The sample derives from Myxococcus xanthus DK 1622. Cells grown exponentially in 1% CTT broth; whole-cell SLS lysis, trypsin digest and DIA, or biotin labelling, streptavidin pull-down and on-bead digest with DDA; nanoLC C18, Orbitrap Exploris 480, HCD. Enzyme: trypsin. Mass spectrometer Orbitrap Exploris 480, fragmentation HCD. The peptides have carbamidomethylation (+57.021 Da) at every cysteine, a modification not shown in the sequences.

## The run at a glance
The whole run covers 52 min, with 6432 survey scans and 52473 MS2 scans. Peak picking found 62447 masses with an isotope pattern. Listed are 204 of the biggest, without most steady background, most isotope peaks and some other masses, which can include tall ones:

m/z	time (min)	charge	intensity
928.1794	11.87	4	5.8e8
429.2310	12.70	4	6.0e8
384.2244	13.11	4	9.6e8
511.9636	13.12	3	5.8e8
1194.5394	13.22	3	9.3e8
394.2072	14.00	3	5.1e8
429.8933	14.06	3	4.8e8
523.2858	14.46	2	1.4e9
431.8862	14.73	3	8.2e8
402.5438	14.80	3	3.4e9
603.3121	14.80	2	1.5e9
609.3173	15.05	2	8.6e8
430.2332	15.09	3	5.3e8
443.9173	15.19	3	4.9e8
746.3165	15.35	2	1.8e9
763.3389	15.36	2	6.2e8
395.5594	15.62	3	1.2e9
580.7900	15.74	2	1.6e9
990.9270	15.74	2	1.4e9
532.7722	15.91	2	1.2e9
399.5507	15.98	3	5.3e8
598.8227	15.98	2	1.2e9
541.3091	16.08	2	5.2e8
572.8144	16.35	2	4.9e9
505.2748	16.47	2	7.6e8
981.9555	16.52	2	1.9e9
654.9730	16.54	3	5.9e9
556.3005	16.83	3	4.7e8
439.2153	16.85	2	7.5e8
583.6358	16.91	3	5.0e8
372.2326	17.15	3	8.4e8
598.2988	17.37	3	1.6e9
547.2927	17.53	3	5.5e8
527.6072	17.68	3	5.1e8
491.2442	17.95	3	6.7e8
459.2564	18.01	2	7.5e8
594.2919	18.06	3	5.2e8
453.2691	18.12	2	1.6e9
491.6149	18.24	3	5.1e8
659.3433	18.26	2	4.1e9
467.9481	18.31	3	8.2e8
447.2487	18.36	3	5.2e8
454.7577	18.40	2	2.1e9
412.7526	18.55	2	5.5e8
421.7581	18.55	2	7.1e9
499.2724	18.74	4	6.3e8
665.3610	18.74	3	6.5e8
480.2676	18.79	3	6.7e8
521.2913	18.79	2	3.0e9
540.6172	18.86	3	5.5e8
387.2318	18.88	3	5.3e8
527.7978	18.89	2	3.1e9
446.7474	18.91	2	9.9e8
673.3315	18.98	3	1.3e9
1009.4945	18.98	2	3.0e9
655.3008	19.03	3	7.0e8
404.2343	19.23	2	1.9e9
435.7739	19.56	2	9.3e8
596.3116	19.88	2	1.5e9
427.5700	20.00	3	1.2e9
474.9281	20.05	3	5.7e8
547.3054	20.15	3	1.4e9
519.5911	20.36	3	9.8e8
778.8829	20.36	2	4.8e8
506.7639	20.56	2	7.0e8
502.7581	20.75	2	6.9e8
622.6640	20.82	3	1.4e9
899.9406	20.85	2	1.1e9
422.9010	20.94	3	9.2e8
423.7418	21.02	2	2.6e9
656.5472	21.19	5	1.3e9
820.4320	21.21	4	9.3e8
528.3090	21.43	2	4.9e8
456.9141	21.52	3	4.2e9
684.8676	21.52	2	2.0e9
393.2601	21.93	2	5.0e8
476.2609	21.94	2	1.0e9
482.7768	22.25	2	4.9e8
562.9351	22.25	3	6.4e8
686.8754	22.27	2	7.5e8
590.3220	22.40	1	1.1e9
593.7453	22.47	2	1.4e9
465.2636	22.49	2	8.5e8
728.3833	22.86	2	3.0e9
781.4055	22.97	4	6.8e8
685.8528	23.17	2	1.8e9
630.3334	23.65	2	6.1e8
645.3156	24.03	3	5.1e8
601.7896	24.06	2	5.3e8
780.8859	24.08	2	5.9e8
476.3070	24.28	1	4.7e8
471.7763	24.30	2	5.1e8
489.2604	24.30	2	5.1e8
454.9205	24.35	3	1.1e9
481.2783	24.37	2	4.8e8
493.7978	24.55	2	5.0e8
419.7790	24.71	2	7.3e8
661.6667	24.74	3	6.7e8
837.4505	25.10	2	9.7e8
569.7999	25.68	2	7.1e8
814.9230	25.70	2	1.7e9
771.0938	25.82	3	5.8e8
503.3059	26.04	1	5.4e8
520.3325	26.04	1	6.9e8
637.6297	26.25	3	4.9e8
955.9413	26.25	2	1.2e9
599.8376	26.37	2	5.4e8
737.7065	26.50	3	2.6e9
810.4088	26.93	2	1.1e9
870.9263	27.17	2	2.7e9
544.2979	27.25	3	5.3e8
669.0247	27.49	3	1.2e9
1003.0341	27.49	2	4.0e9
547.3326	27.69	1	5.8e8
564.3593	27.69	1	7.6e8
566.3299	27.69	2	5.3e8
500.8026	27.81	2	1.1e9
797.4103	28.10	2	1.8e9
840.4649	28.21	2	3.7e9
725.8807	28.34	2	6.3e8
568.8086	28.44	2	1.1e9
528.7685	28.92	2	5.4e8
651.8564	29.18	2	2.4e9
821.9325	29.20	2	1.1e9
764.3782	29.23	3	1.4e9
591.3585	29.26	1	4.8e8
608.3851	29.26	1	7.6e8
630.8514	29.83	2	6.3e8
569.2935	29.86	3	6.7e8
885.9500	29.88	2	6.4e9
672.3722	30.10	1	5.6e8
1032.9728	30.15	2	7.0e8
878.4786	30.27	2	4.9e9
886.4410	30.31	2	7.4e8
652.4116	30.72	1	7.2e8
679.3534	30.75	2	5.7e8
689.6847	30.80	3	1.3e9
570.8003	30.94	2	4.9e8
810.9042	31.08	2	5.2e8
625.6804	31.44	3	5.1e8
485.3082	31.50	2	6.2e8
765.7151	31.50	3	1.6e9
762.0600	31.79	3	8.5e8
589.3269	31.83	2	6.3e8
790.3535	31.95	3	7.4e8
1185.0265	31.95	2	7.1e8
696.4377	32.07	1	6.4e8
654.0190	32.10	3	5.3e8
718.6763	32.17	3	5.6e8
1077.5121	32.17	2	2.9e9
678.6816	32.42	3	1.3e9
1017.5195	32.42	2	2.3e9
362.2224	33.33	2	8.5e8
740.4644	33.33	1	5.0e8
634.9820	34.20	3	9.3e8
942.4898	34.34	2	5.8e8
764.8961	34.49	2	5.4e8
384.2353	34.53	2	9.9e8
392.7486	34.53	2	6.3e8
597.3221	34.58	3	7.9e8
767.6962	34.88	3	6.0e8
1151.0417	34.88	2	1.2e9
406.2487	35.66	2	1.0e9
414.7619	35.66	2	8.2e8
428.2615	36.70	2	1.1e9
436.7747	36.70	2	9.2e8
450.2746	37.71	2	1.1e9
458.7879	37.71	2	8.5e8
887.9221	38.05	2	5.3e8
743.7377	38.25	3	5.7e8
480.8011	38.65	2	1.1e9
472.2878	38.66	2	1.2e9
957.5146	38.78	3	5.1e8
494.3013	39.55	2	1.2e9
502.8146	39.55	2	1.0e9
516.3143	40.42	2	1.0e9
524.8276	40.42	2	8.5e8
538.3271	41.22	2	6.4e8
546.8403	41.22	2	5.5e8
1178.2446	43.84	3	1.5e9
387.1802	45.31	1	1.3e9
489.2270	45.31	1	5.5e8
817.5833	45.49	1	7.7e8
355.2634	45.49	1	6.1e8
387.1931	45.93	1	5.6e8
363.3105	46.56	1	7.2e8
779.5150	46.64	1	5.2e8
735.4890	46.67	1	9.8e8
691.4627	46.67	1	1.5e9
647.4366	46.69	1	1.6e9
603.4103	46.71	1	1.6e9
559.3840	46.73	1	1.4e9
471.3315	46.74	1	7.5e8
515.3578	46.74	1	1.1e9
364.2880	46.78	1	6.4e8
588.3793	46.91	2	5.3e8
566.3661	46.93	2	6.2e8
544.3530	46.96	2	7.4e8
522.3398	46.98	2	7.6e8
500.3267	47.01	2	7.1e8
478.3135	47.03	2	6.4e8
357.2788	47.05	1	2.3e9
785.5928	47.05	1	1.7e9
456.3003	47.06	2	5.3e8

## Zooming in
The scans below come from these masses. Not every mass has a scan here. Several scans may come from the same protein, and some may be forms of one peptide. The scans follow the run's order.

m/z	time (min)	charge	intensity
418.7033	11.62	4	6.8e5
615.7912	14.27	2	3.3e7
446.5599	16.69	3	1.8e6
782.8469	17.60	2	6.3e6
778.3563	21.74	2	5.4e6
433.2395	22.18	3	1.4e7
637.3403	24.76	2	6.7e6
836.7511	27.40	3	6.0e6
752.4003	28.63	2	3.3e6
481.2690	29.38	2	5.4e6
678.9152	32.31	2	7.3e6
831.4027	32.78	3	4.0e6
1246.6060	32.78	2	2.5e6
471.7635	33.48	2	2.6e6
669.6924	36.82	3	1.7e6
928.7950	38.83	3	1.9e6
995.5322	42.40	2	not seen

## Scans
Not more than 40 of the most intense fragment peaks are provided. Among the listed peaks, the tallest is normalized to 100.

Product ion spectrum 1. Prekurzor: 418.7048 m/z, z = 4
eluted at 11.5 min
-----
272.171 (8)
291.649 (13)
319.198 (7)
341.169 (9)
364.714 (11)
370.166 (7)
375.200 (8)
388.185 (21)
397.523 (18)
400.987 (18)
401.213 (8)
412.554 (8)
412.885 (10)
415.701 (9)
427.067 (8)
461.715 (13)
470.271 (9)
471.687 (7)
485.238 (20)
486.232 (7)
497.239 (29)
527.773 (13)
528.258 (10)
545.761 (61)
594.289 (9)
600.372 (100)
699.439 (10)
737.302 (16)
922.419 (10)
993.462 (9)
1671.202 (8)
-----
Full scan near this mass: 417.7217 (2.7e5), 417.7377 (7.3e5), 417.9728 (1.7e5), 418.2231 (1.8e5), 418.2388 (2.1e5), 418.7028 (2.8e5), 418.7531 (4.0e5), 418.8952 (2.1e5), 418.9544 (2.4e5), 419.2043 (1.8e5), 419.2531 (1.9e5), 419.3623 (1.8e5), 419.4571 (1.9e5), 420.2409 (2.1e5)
What it could be:
- SDKGPPPAGKDWTCR, 90%
Source protein: Lipoprotein (MXAN_1981, Q1DAV7)
Peaks accounted for: y5 = 737.302 | y7 = 922.419 | y7++ = 461.715 | y8 = 993.462 | y8++ = 497.239 | y9++ = 545.761 | y10++ = 594.289 | b4 = 388.185 | b5 = 485.238 | b6++ = 291.649

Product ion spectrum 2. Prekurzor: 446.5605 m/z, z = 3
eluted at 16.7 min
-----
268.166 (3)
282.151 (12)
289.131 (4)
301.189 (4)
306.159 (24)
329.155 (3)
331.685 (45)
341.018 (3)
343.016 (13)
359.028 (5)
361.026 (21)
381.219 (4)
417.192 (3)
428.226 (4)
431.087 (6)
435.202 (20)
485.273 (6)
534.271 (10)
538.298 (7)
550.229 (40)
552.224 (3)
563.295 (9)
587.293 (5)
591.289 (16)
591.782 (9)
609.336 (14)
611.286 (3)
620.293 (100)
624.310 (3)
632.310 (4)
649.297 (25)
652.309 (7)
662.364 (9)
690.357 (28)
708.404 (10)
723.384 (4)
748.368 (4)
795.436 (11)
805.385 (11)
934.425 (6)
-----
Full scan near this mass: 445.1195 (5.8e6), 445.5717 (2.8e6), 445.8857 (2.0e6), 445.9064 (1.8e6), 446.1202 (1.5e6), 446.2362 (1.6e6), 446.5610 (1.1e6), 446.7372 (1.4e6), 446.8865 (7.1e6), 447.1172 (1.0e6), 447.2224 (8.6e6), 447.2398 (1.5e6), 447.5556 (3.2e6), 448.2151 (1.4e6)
What it could be:
- RPGFEVSSATMR, 90%
Source protein: Heat-inducible transcription repressor HrcA (hrcA, Q1CXN0)
Peaks accounted for: y2 = 306.159 | y6 = 652.309 | y11++ = 591.289 | b5 = 587.293 | y2-NH3 = 289.131

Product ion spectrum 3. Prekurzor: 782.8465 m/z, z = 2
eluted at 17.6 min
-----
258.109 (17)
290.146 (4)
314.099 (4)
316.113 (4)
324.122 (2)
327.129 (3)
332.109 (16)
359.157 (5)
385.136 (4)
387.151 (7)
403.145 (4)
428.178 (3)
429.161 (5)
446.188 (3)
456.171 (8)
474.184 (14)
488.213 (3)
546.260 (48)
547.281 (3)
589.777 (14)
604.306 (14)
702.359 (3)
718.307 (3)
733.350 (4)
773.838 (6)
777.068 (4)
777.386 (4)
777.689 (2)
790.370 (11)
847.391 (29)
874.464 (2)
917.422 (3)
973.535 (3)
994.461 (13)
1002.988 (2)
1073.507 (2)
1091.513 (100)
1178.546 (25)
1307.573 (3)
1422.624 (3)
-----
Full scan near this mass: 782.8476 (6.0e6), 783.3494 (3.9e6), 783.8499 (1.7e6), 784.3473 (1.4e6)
What it could be:
- AADESPFGGEGGTVDR, 99%
Source protein: Universal stress family protein (MXAN_7164, Q1CWE6)
Peaks accounted for: y2 = 290.146 | y5 = 547.281 | y6 = 604.306 | y7 = 733.350 | y8 = 790.370 | y9 = 847.391 | y10 = 994.461 | y11 = 1091.513 | y11++ = 546.260 | y12 = 1178.546 | y12++ = 589.777 | y14 = 1422.624 | b3 = 258.109 | b4 = 387.151 | b5 = 474.184 | b7 = 718.307 | y11-H2O = 1073.507 | b5-H2O = 456.171 | a4 = 359.157 | a5 = 446.188 | parent-H2O++ = 773.838 | DES-H2O internal = 314.099 | ADE internal = 316.113 | DES internal = 332.109 | ADES internal = 403.145 | DESP internal = 429.161 | PFGGE internal = 488.213

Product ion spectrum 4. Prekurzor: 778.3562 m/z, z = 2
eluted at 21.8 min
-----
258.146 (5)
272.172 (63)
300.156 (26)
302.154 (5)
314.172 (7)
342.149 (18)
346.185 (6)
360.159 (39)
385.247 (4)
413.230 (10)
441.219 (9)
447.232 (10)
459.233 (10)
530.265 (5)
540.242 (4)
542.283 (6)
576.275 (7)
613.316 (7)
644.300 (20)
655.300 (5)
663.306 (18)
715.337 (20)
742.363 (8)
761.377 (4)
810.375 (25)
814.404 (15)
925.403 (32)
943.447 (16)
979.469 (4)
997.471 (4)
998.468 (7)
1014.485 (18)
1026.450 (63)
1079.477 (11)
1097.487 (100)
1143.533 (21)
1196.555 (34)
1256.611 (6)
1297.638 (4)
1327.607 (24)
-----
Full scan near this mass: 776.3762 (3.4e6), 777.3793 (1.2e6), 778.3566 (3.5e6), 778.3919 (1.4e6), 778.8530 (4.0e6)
What it could be:
- EVMVATDFSETGNR, 99%
Source protein: Universal stress family protein (MXAN_7164, Q1CWE6)
Peaks accounted for: y3 = 346.185 | y4 = 447.232 | y5 = 576.275 | y6 = 663.306 | y7 = 810.375 | y8 = 925.403 | y9 = 1026.450 | y10 = 1097.487 | y11 = 1196.555 | y12 = 1327.607 | b3 = 360.159 | b4 = 459.233 | b5 = 530.265 | y10-H2O = 1079.477 | y10-H2O++ = 540.242 | y12-H2O++ = 655.300 | b3-H2O = 342.149 | b4-H2O = 441.219 | MVA internal = 302.154

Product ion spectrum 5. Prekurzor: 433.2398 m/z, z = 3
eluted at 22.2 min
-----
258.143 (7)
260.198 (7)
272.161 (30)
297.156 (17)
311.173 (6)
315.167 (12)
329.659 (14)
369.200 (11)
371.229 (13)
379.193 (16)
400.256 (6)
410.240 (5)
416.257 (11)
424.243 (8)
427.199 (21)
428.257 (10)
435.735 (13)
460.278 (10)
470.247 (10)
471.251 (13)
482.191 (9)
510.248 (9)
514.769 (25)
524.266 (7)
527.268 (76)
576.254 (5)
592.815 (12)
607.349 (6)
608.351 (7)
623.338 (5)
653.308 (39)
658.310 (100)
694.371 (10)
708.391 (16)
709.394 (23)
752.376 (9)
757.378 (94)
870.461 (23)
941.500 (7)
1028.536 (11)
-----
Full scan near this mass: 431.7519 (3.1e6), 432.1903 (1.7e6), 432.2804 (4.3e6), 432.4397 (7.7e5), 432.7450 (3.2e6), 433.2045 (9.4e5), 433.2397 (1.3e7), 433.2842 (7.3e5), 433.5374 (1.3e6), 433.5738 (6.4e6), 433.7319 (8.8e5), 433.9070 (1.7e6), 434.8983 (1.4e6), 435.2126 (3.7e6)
What it could be:
- LGVSAIVMGTHGR, 99%
Source protein: Universal stress family protein (MXAN_7164, Q1CWE6)
Peaks accounted for: y3 = 369.200 | y4 = 470.247 | y5 = 527.268 | y6 = 658.310 | y6++ = 329.659 | y7 = 757.378 | y7++ = 379.193 | y8 = 870.461 | y8++ = 435.735 | y9 = 941.500 | y9++ = 471.251 | y10 = 1028.536 | y10++ = 514.769 | y12++ = 592.815 | b5-H2O = 410.240 | VSA internal = 258.143 | SAI internal = 272.161 | GVSA internal = 315.167 | VSAI internal = 371.229

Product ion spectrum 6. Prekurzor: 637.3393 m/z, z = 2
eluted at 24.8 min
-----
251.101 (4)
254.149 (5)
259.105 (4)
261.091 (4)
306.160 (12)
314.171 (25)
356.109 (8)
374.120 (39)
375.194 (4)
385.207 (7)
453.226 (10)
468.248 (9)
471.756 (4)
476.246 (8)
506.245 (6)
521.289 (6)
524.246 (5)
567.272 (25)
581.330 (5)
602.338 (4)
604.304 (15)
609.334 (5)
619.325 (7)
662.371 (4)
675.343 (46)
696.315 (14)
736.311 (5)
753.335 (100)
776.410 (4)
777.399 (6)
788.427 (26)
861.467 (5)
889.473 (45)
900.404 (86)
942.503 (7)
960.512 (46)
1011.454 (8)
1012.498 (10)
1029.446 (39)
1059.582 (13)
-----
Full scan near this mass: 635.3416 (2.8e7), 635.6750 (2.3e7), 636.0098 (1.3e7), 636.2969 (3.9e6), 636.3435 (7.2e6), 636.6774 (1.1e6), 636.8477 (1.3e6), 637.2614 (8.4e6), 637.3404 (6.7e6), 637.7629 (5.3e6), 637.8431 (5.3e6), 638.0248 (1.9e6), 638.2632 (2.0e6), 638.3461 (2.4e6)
What it could be:
- DVVATLAQTAER, 99%
Source protein: Universal stress family protein (MXAN_7164, Q1CWE6)
Peaks accounted for: y3 = 375.194 | y4 = 476.246 | y5 = 604.304 | y6 = 675.343 | y7 = 788.427 | y8 = 889.473 | y9 = 960.512 | y10 = 1059.582 | b3 = 314.171 | b4 = 385.207 | y9-H2O = 942.503 | y9-H2O++ = 471.756 | y10-H2O++ = 521.289 | b5-H2O = 468.248 | b6-H2O = 581.330
Probably co-isolated: DEEFGENFMR, 2+, precursor 637.26. Ions: y2 = 306.160 | b3 = 374.120 | y3 = 453.226 | y4 = 567.272 | y5 = 696.315 | y6 = 753.335 | y7 = 900.404 | y8 = 1029.446

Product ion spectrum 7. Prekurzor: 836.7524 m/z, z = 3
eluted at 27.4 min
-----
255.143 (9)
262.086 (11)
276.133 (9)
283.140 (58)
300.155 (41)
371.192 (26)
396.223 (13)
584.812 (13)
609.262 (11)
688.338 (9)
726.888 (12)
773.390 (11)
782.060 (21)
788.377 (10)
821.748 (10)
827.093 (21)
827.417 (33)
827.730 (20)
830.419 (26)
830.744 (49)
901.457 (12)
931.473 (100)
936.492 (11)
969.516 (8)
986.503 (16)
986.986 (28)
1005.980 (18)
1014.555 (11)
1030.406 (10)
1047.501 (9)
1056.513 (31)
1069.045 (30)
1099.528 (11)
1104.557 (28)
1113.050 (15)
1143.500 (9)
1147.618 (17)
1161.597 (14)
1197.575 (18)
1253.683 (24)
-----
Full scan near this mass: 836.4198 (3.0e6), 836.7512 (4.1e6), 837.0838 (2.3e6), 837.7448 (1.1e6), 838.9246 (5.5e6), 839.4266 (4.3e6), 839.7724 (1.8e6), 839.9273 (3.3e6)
What it could be:
- DALAFQPGETSHPLAETLTQGAPR with an M+1 precursor, 60%
Source protein: histidine kinase (MXAN_1553, Q1DC18), if the peptide is right
Peaks accounted for: y12 = 1253.683 | y18++ = 931.473 | y20++ = 1069.045 | y21++ = 1104.557 | b3 = 300.155 | b4 = 371.192 | y2-NH3 = 255.143 | y19-H2O++ = 986.503 | y19-NH3++ = 986.986 | parent-H2O+++ = 830.419 | parent-NH3+++ = 830.744 | FQ internal = 276.133 | QPG internal = 283.140 | PGETSH internal = 609.262

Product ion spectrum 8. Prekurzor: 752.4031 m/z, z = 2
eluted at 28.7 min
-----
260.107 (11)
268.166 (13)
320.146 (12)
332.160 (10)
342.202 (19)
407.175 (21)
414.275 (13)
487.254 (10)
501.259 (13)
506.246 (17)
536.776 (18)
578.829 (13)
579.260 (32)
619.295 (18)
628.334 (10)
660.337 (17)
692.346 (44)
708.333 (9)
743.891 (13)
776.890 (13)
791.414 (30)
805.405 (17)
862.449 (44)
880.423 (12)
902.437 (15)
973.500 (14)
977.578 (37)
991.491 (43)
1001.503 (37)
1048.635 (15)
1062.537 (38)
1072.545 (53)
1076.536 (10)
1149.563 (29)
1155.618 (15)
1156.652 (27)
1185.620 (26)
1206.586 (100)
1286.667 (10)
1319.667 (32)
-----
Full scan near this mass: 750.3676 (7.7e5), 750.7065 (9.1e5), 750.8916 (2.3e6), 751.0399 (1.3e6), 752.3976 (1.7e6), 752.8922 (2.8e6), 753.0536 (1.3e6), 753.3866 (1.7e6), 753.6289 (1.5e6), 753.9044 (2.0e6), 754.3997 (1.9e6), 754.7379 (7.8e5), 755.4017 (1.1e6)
What it could be:
- ALLGSAEAVLSDETK, 90%
Source protein: Universal stress family protein (MXAN_7164, Q1CWE6)
Peaks accounted for: y5 = 579.260 | y6 = 692.346 | y7 = 791.414 | y8 = 862.449 | y9 = 991.491 | y10 = 1062.537 | y11 = 1149.563 | y12 = 1206.586 | y13 = 1319.667 | y13++ = 660.337 | parent-NH3++ = 743.891

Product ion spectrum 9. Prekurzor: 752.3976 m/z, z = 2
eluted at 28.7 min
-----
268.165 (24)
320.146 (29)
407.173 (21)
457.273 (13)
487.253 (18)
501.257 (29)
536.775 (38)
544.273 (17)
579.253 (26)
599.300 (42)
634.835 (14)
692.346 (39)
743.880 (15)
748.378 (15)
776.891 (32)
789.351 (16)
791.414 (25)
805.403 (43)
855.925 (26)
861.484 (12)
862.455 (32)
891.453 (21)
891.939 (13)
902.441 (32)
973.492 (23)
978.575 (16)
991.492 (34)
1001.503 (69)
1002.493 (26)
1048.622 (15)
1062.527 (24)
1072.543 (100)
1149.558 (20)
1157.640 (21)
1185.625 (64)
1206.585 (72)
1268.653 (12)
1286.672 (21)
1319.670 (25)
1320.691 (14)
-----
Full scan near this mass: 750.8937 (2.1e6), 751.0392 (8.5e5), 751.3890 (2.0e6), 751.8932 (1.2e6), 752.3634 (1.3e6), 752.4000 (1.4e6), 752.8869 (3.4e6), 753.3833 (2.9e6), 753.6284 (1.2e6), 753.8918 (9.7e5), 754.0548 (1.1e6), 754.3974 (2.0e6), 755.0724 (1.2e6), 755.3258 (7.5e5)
The same precursor as scan 8 and at about the same time. The peaks in common include that scan's y6, y7, y8, y9, y10, y11, y12 and y13.
What it could be:
- ALLGSAEAVLSDETK, 99%
Source protein: Universal stress family protein (MXAN_7164, Q1CWE6)
Peaks accounted for: y6 = 692.346 | y7 = 791.414 | y8 = 862.455 | y9 = 991.492 | y10 = 1062.527 | y11 = 1149.558 | y12 = 1206.585 | y13 = 1319.670 | y9-H2O = 973.492 | parent-NH3++ = 743.880

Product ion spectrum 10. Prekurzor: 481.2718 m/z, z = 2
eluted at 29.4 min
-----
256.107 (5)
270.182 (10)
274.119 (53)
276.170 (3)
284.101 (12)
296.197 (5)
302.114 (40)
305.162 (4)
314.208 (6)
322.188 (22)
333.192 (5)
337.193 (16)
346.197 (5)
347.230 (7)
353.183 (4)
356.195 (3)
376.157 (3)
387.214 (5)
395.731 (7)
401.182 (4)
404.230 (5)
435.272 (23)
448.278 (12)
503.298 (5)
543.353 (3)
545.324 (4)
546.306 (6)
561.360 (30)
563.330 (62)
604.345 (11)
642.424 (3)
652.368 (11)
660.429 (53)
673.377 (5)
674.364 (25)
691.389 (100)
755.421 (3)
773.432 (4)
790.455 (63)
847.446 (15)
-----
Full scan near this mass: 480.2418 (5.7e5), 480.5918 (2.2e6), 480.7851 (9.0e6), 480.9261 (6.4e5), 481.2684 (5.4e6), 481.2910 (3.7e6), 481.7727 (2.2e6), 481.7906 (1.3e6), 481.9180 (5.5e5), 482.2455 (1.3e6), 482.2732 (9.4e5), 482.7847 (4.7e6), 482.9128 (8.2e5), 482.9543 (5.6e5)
What it could be:
- DWVLTLSK, 99%
Source protein: Universal stress family protein (MXAN_7164, Q1CWE6)
Peaks accounted for: y3 = 347.230 | y4 = 448.278 | y5 = 561.360 | y6 = 660.429 | b2 = 302.114 | b3 = 401.182 | y5-H2O = 543.353 | y6-H2O = 642.424 | b2-H2O = 284.101 | a2 = 274.119 | VLT-H2O internal = 296.197 | VLT internal = 314.208
Probably co-isolated: GLVQQLFR, 2+, precursor 480.79. Ions: b3 = 270.182 | y2 = 322.188 | y3 = 435.272 | y4 = 563.330 | y5 = 691.389 | y6 = 790.455

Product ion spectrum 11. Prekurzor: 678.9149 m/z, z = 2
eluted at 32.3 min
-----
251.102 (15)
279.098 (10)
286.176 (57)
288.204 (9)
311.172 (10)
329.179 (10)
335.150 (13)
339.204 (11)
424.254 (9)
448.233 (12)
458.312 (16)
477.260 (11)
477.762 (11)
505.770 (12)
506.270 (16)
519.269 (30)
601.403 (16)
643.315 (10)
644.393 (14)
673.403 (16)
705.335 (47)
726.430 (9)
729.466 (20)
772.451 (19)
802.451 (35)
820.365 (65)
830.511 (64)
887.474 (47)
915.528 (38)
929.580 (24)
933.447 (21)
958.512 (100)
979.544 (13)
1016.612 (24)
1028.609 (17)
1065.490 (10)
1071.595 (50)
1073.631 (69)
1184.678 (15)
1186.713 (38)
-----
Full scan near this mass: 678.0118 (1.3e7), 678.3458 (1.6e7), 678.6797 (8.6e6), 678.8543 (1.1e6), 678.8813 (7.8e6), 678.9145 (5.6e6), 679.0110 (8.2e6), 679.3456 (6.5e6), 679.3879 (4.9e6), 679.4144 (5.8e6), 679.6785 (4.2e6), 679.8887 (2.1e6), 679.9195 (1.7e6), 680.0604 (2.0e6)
What it could be:
- AVLGSVTQSLLLR, 99%
Source protein: Universal stress family protein (MXAN_7164, Q1CWE6)
Peaks accounted for: y2 = 288.204 | y5 = 601.403 | y6 = 729.466 | y7 = 830.511 | y8 = 929.580 | y9 = 1016.612 | y10 = 1073.631 | y11 = 1186.713
Probably co-isolated: TALLADQWALVR, 2+, precursor 678.88. Ions: b3 = 286.176 | y4 = 458.312 | y5 = 644.393 | y6 = 772.451 | y7 = 887.474 | y8 = 958.512 | y9 = 1071.595 | y10 = 1184.678

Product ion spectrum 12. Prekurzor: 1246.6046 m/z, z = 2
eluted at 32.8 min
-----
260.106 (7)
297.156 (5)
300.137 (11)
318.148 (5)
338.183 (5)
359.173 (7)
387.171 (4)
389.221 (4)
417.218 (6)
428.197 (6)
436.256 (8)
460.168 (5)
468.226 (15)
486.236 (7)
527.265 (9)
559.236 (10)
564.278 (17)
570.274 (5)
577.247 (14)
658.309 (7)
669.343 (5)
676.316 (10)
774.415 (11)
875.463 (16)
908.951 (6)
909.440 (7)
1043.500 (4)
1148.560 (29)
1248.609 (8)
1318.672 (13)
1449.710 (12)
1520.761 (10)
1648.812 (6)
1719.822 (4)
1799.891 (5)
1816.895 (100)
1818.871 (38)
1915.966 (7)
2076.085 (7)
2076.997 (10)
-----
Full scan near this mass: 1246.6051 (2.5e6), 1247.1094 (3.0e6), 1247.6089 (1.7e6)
What it could be:
- MSVVCVPAQAMAVGTDTPLPEYR, 99%
Source protein: Universal stress family protein (MXAN_7164, Q1CWE6)
Peaks accounted for: y2 = 338.183 | y4 = 564.278 | y6 = 774.415 | y7 = 875.463 | y10 = 1148.560 | y12 = 1318.672 | y13 = 1449.710 | y15 = 1648.812 | y16 = 1719.822 | y17 = 1816.895 | y17++ = 908.951 | y18 = 1915.966 | b3 = 318.148 | b4 = 417.218 | b5 = 577.247 | b6 = 676.316 | b10 = 1043.500 | b3-H2O = 300.137 | b5-H2O = 559.236 | b6-H2O = 658.309 | a4 = 389.221 | VC internal = 260.106 | PAQ internal = 297.156 | VVC internal = 359.173 | CVPA internal = 428.197 | PAQAMA internal = 570.274

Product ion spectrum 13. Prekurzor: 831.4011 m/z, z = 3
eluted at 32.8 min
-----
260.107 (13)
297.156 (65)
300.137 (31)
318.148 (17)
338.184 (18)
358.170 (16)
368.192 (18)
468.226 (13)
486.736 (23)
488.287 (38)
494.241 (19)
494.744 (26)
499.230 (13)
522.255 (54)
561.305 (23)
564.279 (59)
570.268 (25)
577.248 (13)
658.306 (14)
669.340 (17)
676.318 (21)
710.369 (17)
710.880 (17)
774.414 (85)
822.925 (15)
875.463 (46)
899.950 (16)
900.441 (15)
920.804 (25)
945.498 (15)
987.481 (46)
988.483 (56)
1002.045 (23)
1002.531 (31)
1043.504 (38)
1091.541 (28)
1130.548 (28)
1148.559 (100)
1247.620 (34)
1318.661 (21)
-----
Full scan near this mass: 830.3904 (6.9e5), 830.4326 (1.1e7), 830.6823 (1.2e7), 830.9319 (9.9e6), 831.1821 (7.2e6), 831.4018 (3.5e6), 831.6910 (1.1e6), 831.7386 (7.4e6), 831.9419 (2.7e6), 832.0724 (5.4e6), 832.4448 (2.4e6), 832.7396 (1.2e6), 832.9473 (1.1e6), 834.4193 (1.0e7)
Same neutral mass as scan 12, at another charge and at about the same time. Shared peaks include that scan's b6, b10, y2, y4, y6, y7, y10 and y12.
What it could be:
- MSVVCVPAQAMAVGTDTPLPEYR, 99%
Source protein: Universal stress family protein (MXAN_7164, Q1CWE6)
Peaks accounted for: y2 = 338.184 | y4 = 564.279 | y6 = 774.414 | y7 = 875.463 | y9 = 1091.541 | y10 = 1148.559 | y11 = 1247.620 | y12 = 1318.661 | b3 = 318.148 | b5 = 577.248 | b6 = 676.318 | b10 = 1043.504 | y10-H2O = 1130.548 | y17-H2O++ = 899.950 | y17-NH3++ = 900.441 | b3-H2O = 300.137 | b6-H2O = 658.306 | VC internal = 260.107 | PAQ internal = 297.156 | PAQA internal = 368.192 | PAQAMA internal = 570.268

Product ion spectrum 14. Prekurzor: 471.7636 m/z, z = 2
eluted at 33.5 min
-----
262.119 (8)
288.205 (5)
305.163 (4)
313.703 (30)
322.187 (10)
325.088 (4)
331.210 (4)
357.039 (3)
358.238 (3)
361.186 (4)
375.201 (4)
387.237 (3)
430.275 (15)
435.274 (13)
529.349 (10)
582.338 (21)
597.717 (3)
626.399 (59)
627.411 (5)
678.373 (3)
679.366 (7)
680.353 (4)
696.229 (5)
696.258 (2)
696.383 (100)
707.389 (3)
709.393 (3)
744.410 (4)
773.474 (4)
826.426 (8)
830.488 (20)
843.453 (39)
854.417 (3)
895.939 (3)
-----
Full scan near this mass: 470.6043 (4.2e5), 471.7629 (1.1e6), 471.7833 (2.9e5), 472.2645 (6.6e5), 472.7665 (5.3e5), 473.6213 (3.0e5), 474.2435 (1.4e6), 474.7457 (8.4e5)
What it could be:
- VFNFIFR, 99%
Source protein: PatA-like N-terminal domain-containing protein (MXAN_5196, Q1D1X4)
Peaks accounted for: y2 = 322.187 | y3 = 435.274 | y4 = 582.338 | y5 = 696.383 | y6 = 843.453 | b3 = 361.186 | y2-NH3 = 305.163 | y6-NH3 = 826.426 | FN internal = 262.119 | NFI internal = 375.201

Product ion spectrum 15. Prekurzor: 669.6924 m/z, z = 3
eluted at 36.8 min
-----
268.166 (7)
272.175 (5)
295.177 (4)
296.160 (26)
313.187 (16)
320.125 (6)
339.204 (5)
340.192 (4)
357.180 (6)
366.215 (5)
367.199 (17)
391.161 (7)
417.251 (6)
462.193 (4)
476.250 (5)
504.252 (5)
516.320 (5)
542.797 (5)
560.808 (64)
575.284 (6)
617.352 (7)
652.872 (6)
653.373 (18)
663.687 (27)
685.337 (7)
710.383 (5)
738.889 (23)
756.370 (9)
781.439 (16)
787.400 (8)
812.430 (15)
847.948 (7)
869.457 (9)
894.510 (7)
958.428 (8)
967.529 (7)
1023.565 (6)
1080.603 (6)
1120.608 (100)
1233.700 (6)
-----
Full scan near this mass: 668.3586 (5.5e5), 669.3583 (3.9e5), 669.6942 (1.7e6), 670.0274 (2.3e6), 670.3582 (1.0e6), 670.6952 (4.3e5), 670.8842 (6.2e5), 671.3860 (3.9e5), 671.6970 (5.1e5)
What it could be:
- QALAFGDALPELQHVLER, 99%
Source protein: Universal stress family protein (MXAN_7164, Q1CWE6)
Peaks accounted for: y3 = 417.251 | y4 = 516.320 | y5 = 653.373 | y6 = 781.439 | y7 = 894.510 | y8 = 1023.565 | y9 = 1120.608 | y9++ = 560.808 | y10 = 1233.700 | y10++ = 617.352 | y11++ = 652.872 | y12++ = 710.383 | y13++ = 738.889 | y14++ = 812.430 | y15++ = 847.948 | b3 = 313.187 | b3-H2O = 295.177 | b3-NH3 = 296.160 | b4-H2O = 366.215 | b4-NH3 = 367.199 | b7-H2O = 685.337 | b8-H2O = 756.370 | b9-H2O = 869.457 | b15-NH3++ = 787.400 | parent-H2O+++ = 663.687 | FGD internal = 320.125 | GDAL internal = 357.180 | AFGD internal = 391.161

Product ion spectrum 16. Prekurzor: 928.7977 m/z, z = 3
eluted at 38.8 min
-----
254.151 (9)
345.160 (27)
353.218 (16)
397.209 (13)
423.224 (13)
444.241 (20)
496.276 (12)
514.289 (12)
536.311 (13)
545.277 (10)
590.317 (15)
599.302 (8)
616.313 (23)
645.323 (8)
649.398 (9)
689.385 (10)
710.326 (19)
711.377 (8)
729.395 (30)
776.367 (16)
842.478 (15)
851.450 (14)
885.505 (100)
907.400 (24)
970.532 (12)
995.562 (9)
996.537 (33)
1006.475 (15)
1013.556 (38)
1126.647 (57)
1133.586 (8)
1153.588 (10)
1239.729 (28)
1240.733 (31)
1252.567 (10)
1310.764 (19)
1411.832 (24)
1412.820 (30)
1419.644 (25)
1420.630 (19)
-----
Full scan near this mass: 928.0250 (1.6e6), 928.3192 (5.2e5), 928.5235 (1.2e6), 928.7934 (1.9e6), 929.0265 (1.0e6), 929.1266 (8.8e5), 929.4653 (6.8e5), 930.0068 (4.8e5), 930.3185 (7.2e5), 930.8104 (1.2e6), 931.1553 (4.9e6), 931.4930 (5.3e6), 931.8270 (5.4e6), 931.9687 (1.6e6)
What it could be:
- VLDSVPDPLILSDPAGGMVMMNSPAEK with an M+1 precursor, 90%
Source protein: histidine kinase (MXAN_1553, Q1DC18)
Peaks accounted for: y4 = 444.241 | y6 = 645.323 | y7 = 776.367 | y8 = 907.400 | y9 = 1006.475 | y14 = 1419.644 | y14++ = 710.326 | b5 = 514.289 | b4-H2O = 397.209 | b5-H2O = 496.276 | GGMV internal = 345.160 | PDPL internal = 423.224 | PDPLI internal = 536.311 | PDPLIL internal = 649.398

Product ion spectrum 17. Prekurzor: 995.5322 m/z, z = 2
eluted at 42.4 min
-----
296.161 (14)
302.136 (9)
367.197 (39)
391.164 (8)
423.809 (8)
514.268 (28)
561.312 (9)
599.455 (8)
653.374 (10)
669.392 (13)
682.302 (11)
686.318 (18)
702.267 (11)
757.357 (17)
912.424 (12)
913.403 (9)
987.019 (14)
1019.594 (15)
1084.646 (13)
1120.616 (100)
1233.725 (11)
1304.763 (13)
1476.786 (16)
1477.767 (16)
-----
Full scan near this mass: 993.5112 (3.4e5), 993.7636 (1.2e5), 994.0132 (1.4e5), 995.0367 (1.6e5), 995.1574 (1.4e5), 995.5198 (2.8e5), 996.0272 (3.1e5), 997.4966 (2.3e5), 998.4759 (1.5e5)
What it could be:
- [Gln->pyro-Glu]-QALAFGDALPELQHVLER, 90%
Source protein: Universal stress family protein (MXAN_7164, Q1CWE6)
Peaks accounted for: y5 = 653.374 | y9 = 1120.616 | y13 = 1476.786 | b3 = 296.161 | b4 = 367.197 | b5 = 514.268 | b7 = 686.318 | b8 = 757.357 | parent-NH3++ = 987.019 | AFGD internal = 391.164

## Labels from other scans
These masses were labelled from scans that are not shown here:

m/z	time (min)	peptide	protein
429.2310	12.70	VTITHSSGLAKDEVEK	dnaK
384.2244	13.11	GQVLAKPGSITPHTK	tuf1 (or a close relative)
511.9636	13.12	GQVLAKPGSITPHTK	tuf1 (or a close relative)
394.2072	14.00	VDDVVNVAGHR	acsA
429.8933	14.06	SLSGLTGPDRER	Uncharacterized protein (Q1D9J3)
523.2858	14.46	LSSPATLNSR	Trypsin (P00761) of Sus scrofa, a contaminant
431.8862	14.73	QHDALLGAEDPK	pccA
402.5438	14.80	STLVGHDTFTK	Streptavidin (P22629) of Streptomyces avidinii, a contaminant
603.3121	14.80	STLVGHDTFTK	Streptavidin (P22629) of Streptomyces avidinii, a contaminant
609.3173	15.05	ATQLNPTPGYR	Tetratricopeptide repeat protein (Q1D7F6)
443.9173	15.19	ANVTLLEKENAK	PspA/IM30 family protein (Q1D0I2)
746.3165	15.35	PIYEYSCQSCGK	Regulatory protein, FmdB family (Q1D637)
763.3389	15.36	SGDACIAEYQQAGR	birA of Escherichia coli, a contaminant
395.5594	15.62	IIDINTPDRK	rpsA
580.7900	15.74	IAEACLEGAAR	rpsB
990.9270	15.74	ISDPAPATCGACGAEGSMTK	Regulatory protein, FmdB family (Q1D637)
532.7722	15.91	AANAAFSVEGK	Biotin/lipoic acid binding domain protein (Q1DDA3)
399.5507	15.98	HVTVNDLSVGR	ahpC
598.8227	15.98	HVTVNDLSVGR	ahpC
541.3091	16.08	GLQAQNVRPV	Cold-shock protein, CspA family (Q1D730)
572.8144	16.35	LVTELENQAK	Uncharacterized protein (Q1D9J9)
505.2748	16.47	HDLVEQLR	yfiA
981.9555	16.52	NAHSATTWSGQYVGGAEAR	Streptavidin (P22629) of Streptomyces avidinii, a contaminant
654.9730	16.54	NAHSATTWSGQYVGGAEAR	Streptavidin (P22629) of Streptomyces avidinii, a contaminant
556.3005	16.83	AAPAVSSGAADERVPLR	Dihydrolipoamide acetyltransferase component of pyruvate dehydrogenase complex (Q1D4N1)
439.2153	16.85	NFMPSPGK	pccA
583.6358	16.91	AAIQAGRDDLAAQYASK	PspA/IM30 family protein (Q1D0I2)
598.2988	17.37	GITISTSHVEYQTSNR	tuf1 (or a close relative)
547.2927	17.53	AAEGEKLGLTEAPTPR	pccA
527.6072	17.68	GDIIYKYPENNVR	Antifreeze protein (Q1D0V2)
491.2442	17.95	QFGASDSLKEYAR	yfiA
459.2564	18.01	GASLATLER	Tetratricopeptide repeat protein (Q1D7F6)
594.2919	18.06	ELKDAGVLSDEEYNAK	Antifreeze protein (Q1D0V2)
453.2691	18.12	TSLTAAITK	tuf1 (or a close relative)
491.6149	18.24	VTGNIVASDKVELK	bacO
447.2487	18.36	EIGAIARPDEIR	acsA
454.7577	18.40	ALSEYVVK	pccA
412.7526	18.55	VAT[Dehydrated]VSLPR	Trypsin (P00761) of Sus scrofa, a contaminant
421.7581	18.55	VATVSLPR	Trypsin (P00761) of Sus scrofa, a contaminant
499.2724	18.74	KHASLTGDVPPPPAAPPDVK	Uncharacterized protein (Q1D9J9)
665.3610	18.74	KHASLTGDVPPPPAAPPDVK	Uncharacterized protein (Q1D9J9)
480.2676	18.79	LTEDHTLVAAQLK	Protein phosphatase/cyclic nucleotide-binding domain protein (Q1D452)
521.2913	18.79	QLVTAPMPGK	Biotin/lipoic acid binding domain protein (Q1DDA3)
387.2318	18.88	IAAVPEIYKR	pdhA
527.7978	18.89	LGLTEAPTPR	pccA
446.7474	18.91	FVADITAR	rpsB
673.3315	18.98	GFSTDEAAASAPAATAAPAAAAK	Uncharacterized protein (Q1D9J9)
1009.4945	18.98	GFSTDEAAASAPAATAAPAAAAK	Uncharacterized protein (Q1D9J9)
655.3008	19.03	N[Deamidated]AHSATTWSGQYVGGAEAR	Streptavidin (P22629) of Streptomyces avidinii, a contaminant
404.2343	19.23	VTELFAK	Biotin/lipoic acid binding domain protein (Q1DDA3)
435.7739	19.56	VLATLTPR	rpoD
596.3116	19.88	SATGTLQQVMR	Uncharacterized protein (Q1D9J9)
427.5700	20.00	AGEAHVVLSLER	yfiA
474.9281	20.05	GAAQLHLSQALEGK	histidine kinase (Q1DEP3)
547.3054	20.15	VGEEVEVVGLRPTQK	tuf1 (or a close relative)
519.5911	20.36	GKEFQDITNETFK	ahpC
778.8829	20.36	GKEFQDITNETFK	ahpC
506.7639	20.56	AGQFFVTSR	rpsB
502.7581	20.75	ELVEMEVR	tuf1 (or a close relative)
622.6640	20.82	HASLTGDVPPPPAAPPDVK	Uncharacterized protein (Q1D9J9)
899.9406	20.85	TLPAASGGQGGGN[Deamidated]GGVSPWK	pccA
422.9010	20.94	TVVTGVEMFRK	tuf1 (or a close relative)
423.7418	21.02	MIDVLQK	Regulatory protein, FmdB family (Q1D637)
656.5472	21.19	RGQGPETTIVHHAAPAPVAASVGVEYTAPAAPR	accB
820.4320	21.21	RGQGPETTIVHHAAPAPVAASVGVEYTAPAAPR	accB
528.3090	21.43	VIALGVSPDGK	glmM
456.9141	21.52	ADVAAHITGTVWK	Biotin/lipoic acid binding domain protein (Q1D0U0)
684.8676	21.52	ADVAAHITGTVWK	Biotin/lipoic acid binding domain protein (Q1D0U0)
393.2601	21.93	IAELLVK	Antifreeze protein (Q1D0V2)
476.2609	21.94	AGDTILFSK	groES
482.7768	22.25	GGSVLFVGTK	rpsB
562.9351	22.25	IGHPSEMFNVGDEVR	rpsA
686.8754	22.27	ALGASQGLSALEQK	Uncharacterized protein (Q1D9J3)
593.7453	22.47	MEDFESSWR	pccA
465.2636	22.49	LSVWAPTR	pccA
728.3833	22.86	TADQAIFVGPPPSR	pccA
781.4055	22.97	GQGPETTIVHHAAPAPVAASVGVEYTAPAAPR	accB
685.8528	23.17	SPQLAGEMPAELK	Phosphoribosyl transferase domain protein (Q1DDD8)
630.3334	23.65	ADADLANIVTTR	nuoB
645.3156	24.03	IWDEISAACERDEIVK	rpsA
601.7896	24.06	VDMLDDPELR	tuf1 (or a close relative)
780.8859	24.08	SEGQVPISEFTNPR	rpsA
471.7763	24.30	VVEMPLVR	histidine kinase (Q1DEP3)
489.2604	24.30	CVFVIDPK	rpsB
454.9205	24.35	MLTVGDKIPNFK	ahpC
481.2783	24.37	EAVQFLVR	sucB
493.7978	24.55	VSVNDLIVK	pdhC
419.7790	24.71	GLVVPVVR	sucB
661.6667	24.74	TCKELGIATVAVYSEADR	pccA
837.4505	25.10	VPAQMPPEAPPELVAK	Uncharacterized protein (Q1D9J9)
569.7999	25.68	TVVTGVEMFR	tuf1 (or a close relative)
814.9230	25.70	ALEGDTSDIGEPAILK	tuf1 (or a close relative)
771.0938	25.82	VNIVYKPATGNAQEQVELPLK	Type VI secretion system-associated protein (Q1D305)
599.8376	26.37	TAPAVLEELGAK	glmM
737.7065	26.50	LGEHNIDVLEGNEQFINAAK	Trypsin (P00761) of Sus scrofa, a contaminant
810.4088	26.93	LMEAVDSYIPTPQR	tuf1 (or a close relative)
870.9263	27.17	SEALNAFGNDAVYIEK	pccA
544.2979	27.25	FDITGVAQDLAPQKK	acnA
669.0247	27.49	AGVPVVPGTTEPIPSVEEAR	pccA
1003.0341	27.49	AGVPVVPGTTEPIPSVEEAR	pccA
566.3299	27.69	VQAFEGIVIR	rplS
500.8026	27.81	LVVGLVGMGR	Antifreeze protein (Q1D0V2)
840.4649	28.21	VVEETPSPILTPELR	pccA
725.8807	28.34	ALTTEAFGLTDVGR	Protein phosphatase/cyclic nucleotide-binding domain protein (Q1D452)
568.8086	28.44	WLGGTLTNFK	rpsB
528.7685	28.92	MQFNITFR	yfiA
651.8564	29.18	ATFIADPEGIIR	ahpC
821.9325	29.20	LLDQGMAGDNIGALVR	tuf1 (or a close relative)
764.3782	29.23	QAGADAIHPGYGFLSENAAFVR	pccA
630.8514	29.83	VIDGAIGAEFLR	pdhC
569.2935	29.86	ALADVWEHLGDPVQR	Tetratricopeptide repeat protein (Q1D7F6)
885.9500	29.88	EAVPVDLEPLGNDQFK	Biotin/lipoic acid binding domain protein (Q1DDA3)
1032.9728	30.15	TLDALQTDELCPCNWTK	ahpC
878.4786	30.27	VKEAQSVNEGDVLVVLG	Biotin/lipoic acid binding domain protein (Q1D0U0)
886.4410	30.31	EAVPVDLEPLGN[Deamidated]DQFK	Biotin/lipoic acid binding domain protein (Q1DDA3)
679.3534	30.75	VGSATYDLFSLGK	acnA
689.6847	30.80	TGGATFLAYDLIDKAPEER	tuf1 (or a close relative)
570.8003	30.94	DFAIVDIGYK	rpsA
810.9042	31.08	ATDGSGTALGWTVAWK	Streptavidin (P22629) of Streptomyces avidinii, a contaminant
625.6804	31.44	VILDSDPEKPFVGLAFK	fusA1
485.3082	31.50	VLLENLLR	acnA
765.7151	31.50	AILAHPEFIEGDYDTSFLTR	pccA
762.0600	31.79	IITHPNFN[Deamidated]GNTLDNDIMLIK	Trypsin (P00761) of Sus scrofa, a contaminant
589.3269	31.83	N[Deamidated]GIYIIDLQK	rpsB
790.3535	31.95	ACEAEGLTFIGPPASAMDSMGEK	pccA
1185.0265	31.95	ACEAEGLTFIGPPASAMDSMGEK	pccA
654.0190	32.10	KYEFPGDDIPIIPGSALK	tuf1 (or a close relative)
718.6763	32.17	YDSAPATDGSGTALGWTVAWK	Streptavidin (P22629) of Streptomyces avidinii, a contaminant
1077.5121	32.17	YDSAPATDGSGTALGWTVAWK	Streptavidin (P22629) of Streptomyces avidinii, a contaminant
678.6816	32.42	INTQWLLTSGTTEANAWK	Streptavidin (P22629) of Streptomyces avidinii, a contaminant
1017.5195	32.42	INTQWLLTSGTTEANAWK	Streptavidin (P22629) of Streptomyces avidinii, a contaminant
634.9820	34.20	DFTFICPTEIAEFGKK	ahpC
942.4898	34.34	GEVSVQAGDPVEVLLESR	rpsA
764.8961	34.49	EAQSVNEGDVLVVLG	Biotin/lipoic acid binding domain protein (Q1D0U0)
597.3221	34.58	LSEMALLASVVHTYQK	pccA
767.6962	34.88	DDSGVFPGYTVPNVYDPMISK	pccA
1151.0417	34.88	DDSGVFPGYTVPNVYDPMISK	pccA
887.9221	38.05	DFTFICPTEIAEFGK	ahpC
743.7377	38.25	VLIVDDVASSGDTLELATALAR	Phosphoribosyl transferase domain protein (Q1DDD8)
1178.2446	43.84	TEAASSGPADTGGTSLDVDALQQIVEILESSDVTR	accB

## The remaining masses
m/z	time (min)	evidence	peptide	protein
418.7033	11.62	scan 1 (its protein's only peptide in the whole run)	SDKGPPPAGKDWTCR	Lipoprotein (Q1DAV7) (rests on one peptide)
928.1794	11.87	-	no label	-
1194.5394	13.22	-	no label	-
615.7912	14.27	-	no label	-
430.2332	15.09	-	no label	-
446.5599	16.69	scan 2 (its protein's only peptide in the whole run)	RPGFEVSSATMR	hrcA (rests on one peptide)
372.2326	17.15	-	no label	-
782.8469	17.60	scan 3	AADESPFGGEGGTVDR	Universal stress family protein (Q1CWE6)
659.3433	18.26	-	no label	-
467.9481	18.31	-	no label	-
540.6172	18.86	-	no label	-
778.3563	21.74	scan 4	EVMVATDFSETGNR	Universal stress family protein (Q1CWE6)
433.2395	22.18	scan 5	LGVSAIVMGTHGR	Universal stress family protein (Q1CWE6)
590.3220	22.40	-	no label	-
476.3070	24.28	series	probably a PEG-type polymer or detergent, one of a series with steps of C2H4O	-
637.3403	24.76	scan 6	DVVATLAQTAER	Universal stress family protein (Q1CWE6)
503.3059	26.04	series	probably a PEG-type polymer or detergent, one of a series with steps of C2H4O	-
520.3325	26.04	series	probably a PEG-type polymer or detergent, one of a series with steps of C2H4O	-
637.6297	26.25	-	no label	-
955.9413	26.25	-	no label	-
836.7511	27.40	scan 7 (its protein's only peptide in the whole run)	DALAFQPGETSHPLAETLTQGAPR with an M+1 precursor (uncertain)	histidine kinase (Q1DC18), if the peptide is right (rests on one peptide)
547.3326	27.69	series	probably a PEG-type polymer or detergent, one of a series with steps of C2H4O	-
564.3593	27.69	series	probably a PEG-type polymer or detergent, one of a series with steps of C2H4O	-
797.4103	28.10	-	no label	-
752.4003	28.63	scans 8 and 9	ALLGSAEAVLSDETK	Universal stress family protein (Q1CWE6)
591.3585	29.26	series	probably a PEG-type polymer or detergent, one of a series with steps of C2H4O	-
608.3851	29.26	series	probably a PEG-type polymer or detergent, one of a series with steps of C2H4O	-
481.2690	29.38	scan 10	DWVLTLSK	Universal stress family protein (Q1CWE6)
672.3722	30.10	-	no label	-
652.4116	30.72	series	probably a PEG-type polymer or detergent, one of a series with steps of C2H4O	-
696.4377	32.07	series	probably a PEG-type polymer or detergent, one of a series with steps of C2H4O	-
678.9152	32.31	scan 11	AVLGSVTQSLLLR	Universal stress family protein (Q1CWE6)
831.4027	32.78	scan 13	MSVVCVPAQAMAVGTDTPLPEYR	Universal stress family protein (Q1CWE6)
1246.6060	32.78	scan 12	MSVVCVPAQAMAVGTDTPLPEYR	Universal stress family protein (Q1CWE6)
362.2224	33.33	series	probably a PEG-type polymer or detergent, one of a series with steps of C2H4O	-
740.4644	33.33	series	probably a PEG-type polymer or detergent, one of a series with steps of C2H4O	-
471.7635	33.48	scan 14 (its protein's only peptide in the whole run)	VFNFIFR	PatA-like N-terminal domain-containing protein (Q1D1X4) (rests on one peptide)
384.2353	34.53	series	probably a PEG-type polymer or detergent, one of a series with steps of C2H4O	-
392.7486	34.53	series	probably a PEG-type polymer or detergent, one of a series with steps of C2H4O	-
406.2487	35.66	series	probably a PEG-type polymer or detergent, one of a series with steps of C2H4O	-
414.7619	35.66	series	probably a PEG-type polymer or detergent, one of a series with steps of C2H4O	-
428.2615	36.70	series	probably a PEG-type polymer or detergent, one of a series with steps of C2H4O	-
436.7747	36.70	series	probably a PEG-type polymer or detergent, one of a series with steps of C2H4O	-
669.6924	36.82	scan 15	QALAFGDALPELQHVLER	Universal stress family protein (Q1CWE6)
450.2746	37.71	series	probably a PEG-type polymer or detergent, one of a series with steps of C2H4O	-
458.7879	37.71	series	probably a PEG-type polymer or detergent, one of a series with steps of C2H4O	-
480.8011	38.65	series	probably a PEG-type polymer or detergent, one of a series with steps of C2H4O	-
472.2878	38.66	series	probably a PEG-type polymer or detergent, one of a series with steps of C2H4O	-
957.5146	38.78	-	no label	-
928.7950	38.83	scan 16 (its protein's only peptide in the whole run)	VLDSVPDPLILSDPAGGMVMMNSPAEK with an M+1 precursor	histidine kinase (Q1DC18) (rests on one peptide)
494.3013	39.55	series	probably a PEG-type polymer or detergent, one of a series with steps of C2H4O	-
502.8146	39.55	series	probably a PEG-type polymer or detergent, one of a series with steps of C2H4O	-
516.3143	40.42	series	probably a PEG-type polymer or detergent, one of a series with steps of C2H4O	-
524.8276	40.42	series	probably a PEG-type polymer or detergent, one of a series with steps of C2H4O	-
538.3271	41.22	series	probably a PEG-type polymer or detergent, one of a series with steps of C2H4O	-
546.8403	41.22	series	probably a PEG-type polymer or detergent, one of a series with steps of C2H4O	-
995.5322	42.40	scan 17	[Gln->pyro-Glu]-QALAFGDALPELQHVLER	Universal stress family protein (Q1CWE6)
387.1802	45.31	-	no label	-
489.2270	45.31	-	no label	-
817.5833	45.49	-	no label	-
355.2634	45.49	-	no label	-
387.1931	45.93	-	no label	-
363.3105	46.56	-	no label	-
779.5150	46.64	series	probably a PEG-type polymer or detergent, one of a series with steps of C2H4O	-
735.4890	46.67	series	probably a PEG-type polymer or detergent, one of a series with steps of C2H4O	-
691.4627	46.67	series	probably a PEG-type polymer or detergent, one of a series with steps of C2H4O	-
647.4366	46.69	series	probably a PEG-type polymer or detergent, one of a series with steps of C2H4O	-
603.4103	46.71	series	probably a PEG-type polymer or detergent, one of a series with steps of C2H4O	-
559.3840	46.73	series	probably a PEG-type polymer or detergent, one of a series with steps of C2H4O	-
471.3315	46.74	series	probably a PEG-type polymer or detergent, one of a series with steps of C2H4O	-
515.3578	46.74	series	probably a PEG-type polymer or detergent, one of a series with steps of C2H4O	-
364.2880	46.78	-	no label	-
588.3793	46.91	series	probably a PEG-type polymer or detergent, one of a series with steps of C2H4O	-
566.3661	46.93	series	probably a PEG-type polymer or detergent, one of a series with steps of C2H4O	-
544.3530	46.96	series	probably a PEG-type polymer or detergent, one of a series with steps of C2H4O	-
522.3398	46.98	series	probably a PEG-type polymer or detergent, one of a series with steps of C2H4O	-
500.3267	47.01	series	probably a PEG-type polymer or detergent, one of a series with steps of C2H4O	-
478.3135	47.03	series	probably a PEG-type polymer or detergent, one of a series with steps of C2H4O	-
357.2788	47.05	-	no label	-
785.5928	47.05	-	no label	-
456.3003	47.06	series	probably a PEG-type polymer or detergent, one of a series with steps of C2H4O	-

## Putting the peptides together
- Scans 3, 4, 5, 6, 8, 9, 10, 11, 12, 13, 15 and 17: 9 peptides of Universal stress family protein (MXAN_7164, Q1CWE6). These scans cover residues 61-75, 114-129, 174-181, 206-223, 292-328, 388-412 and 418-430 of its 443 residues.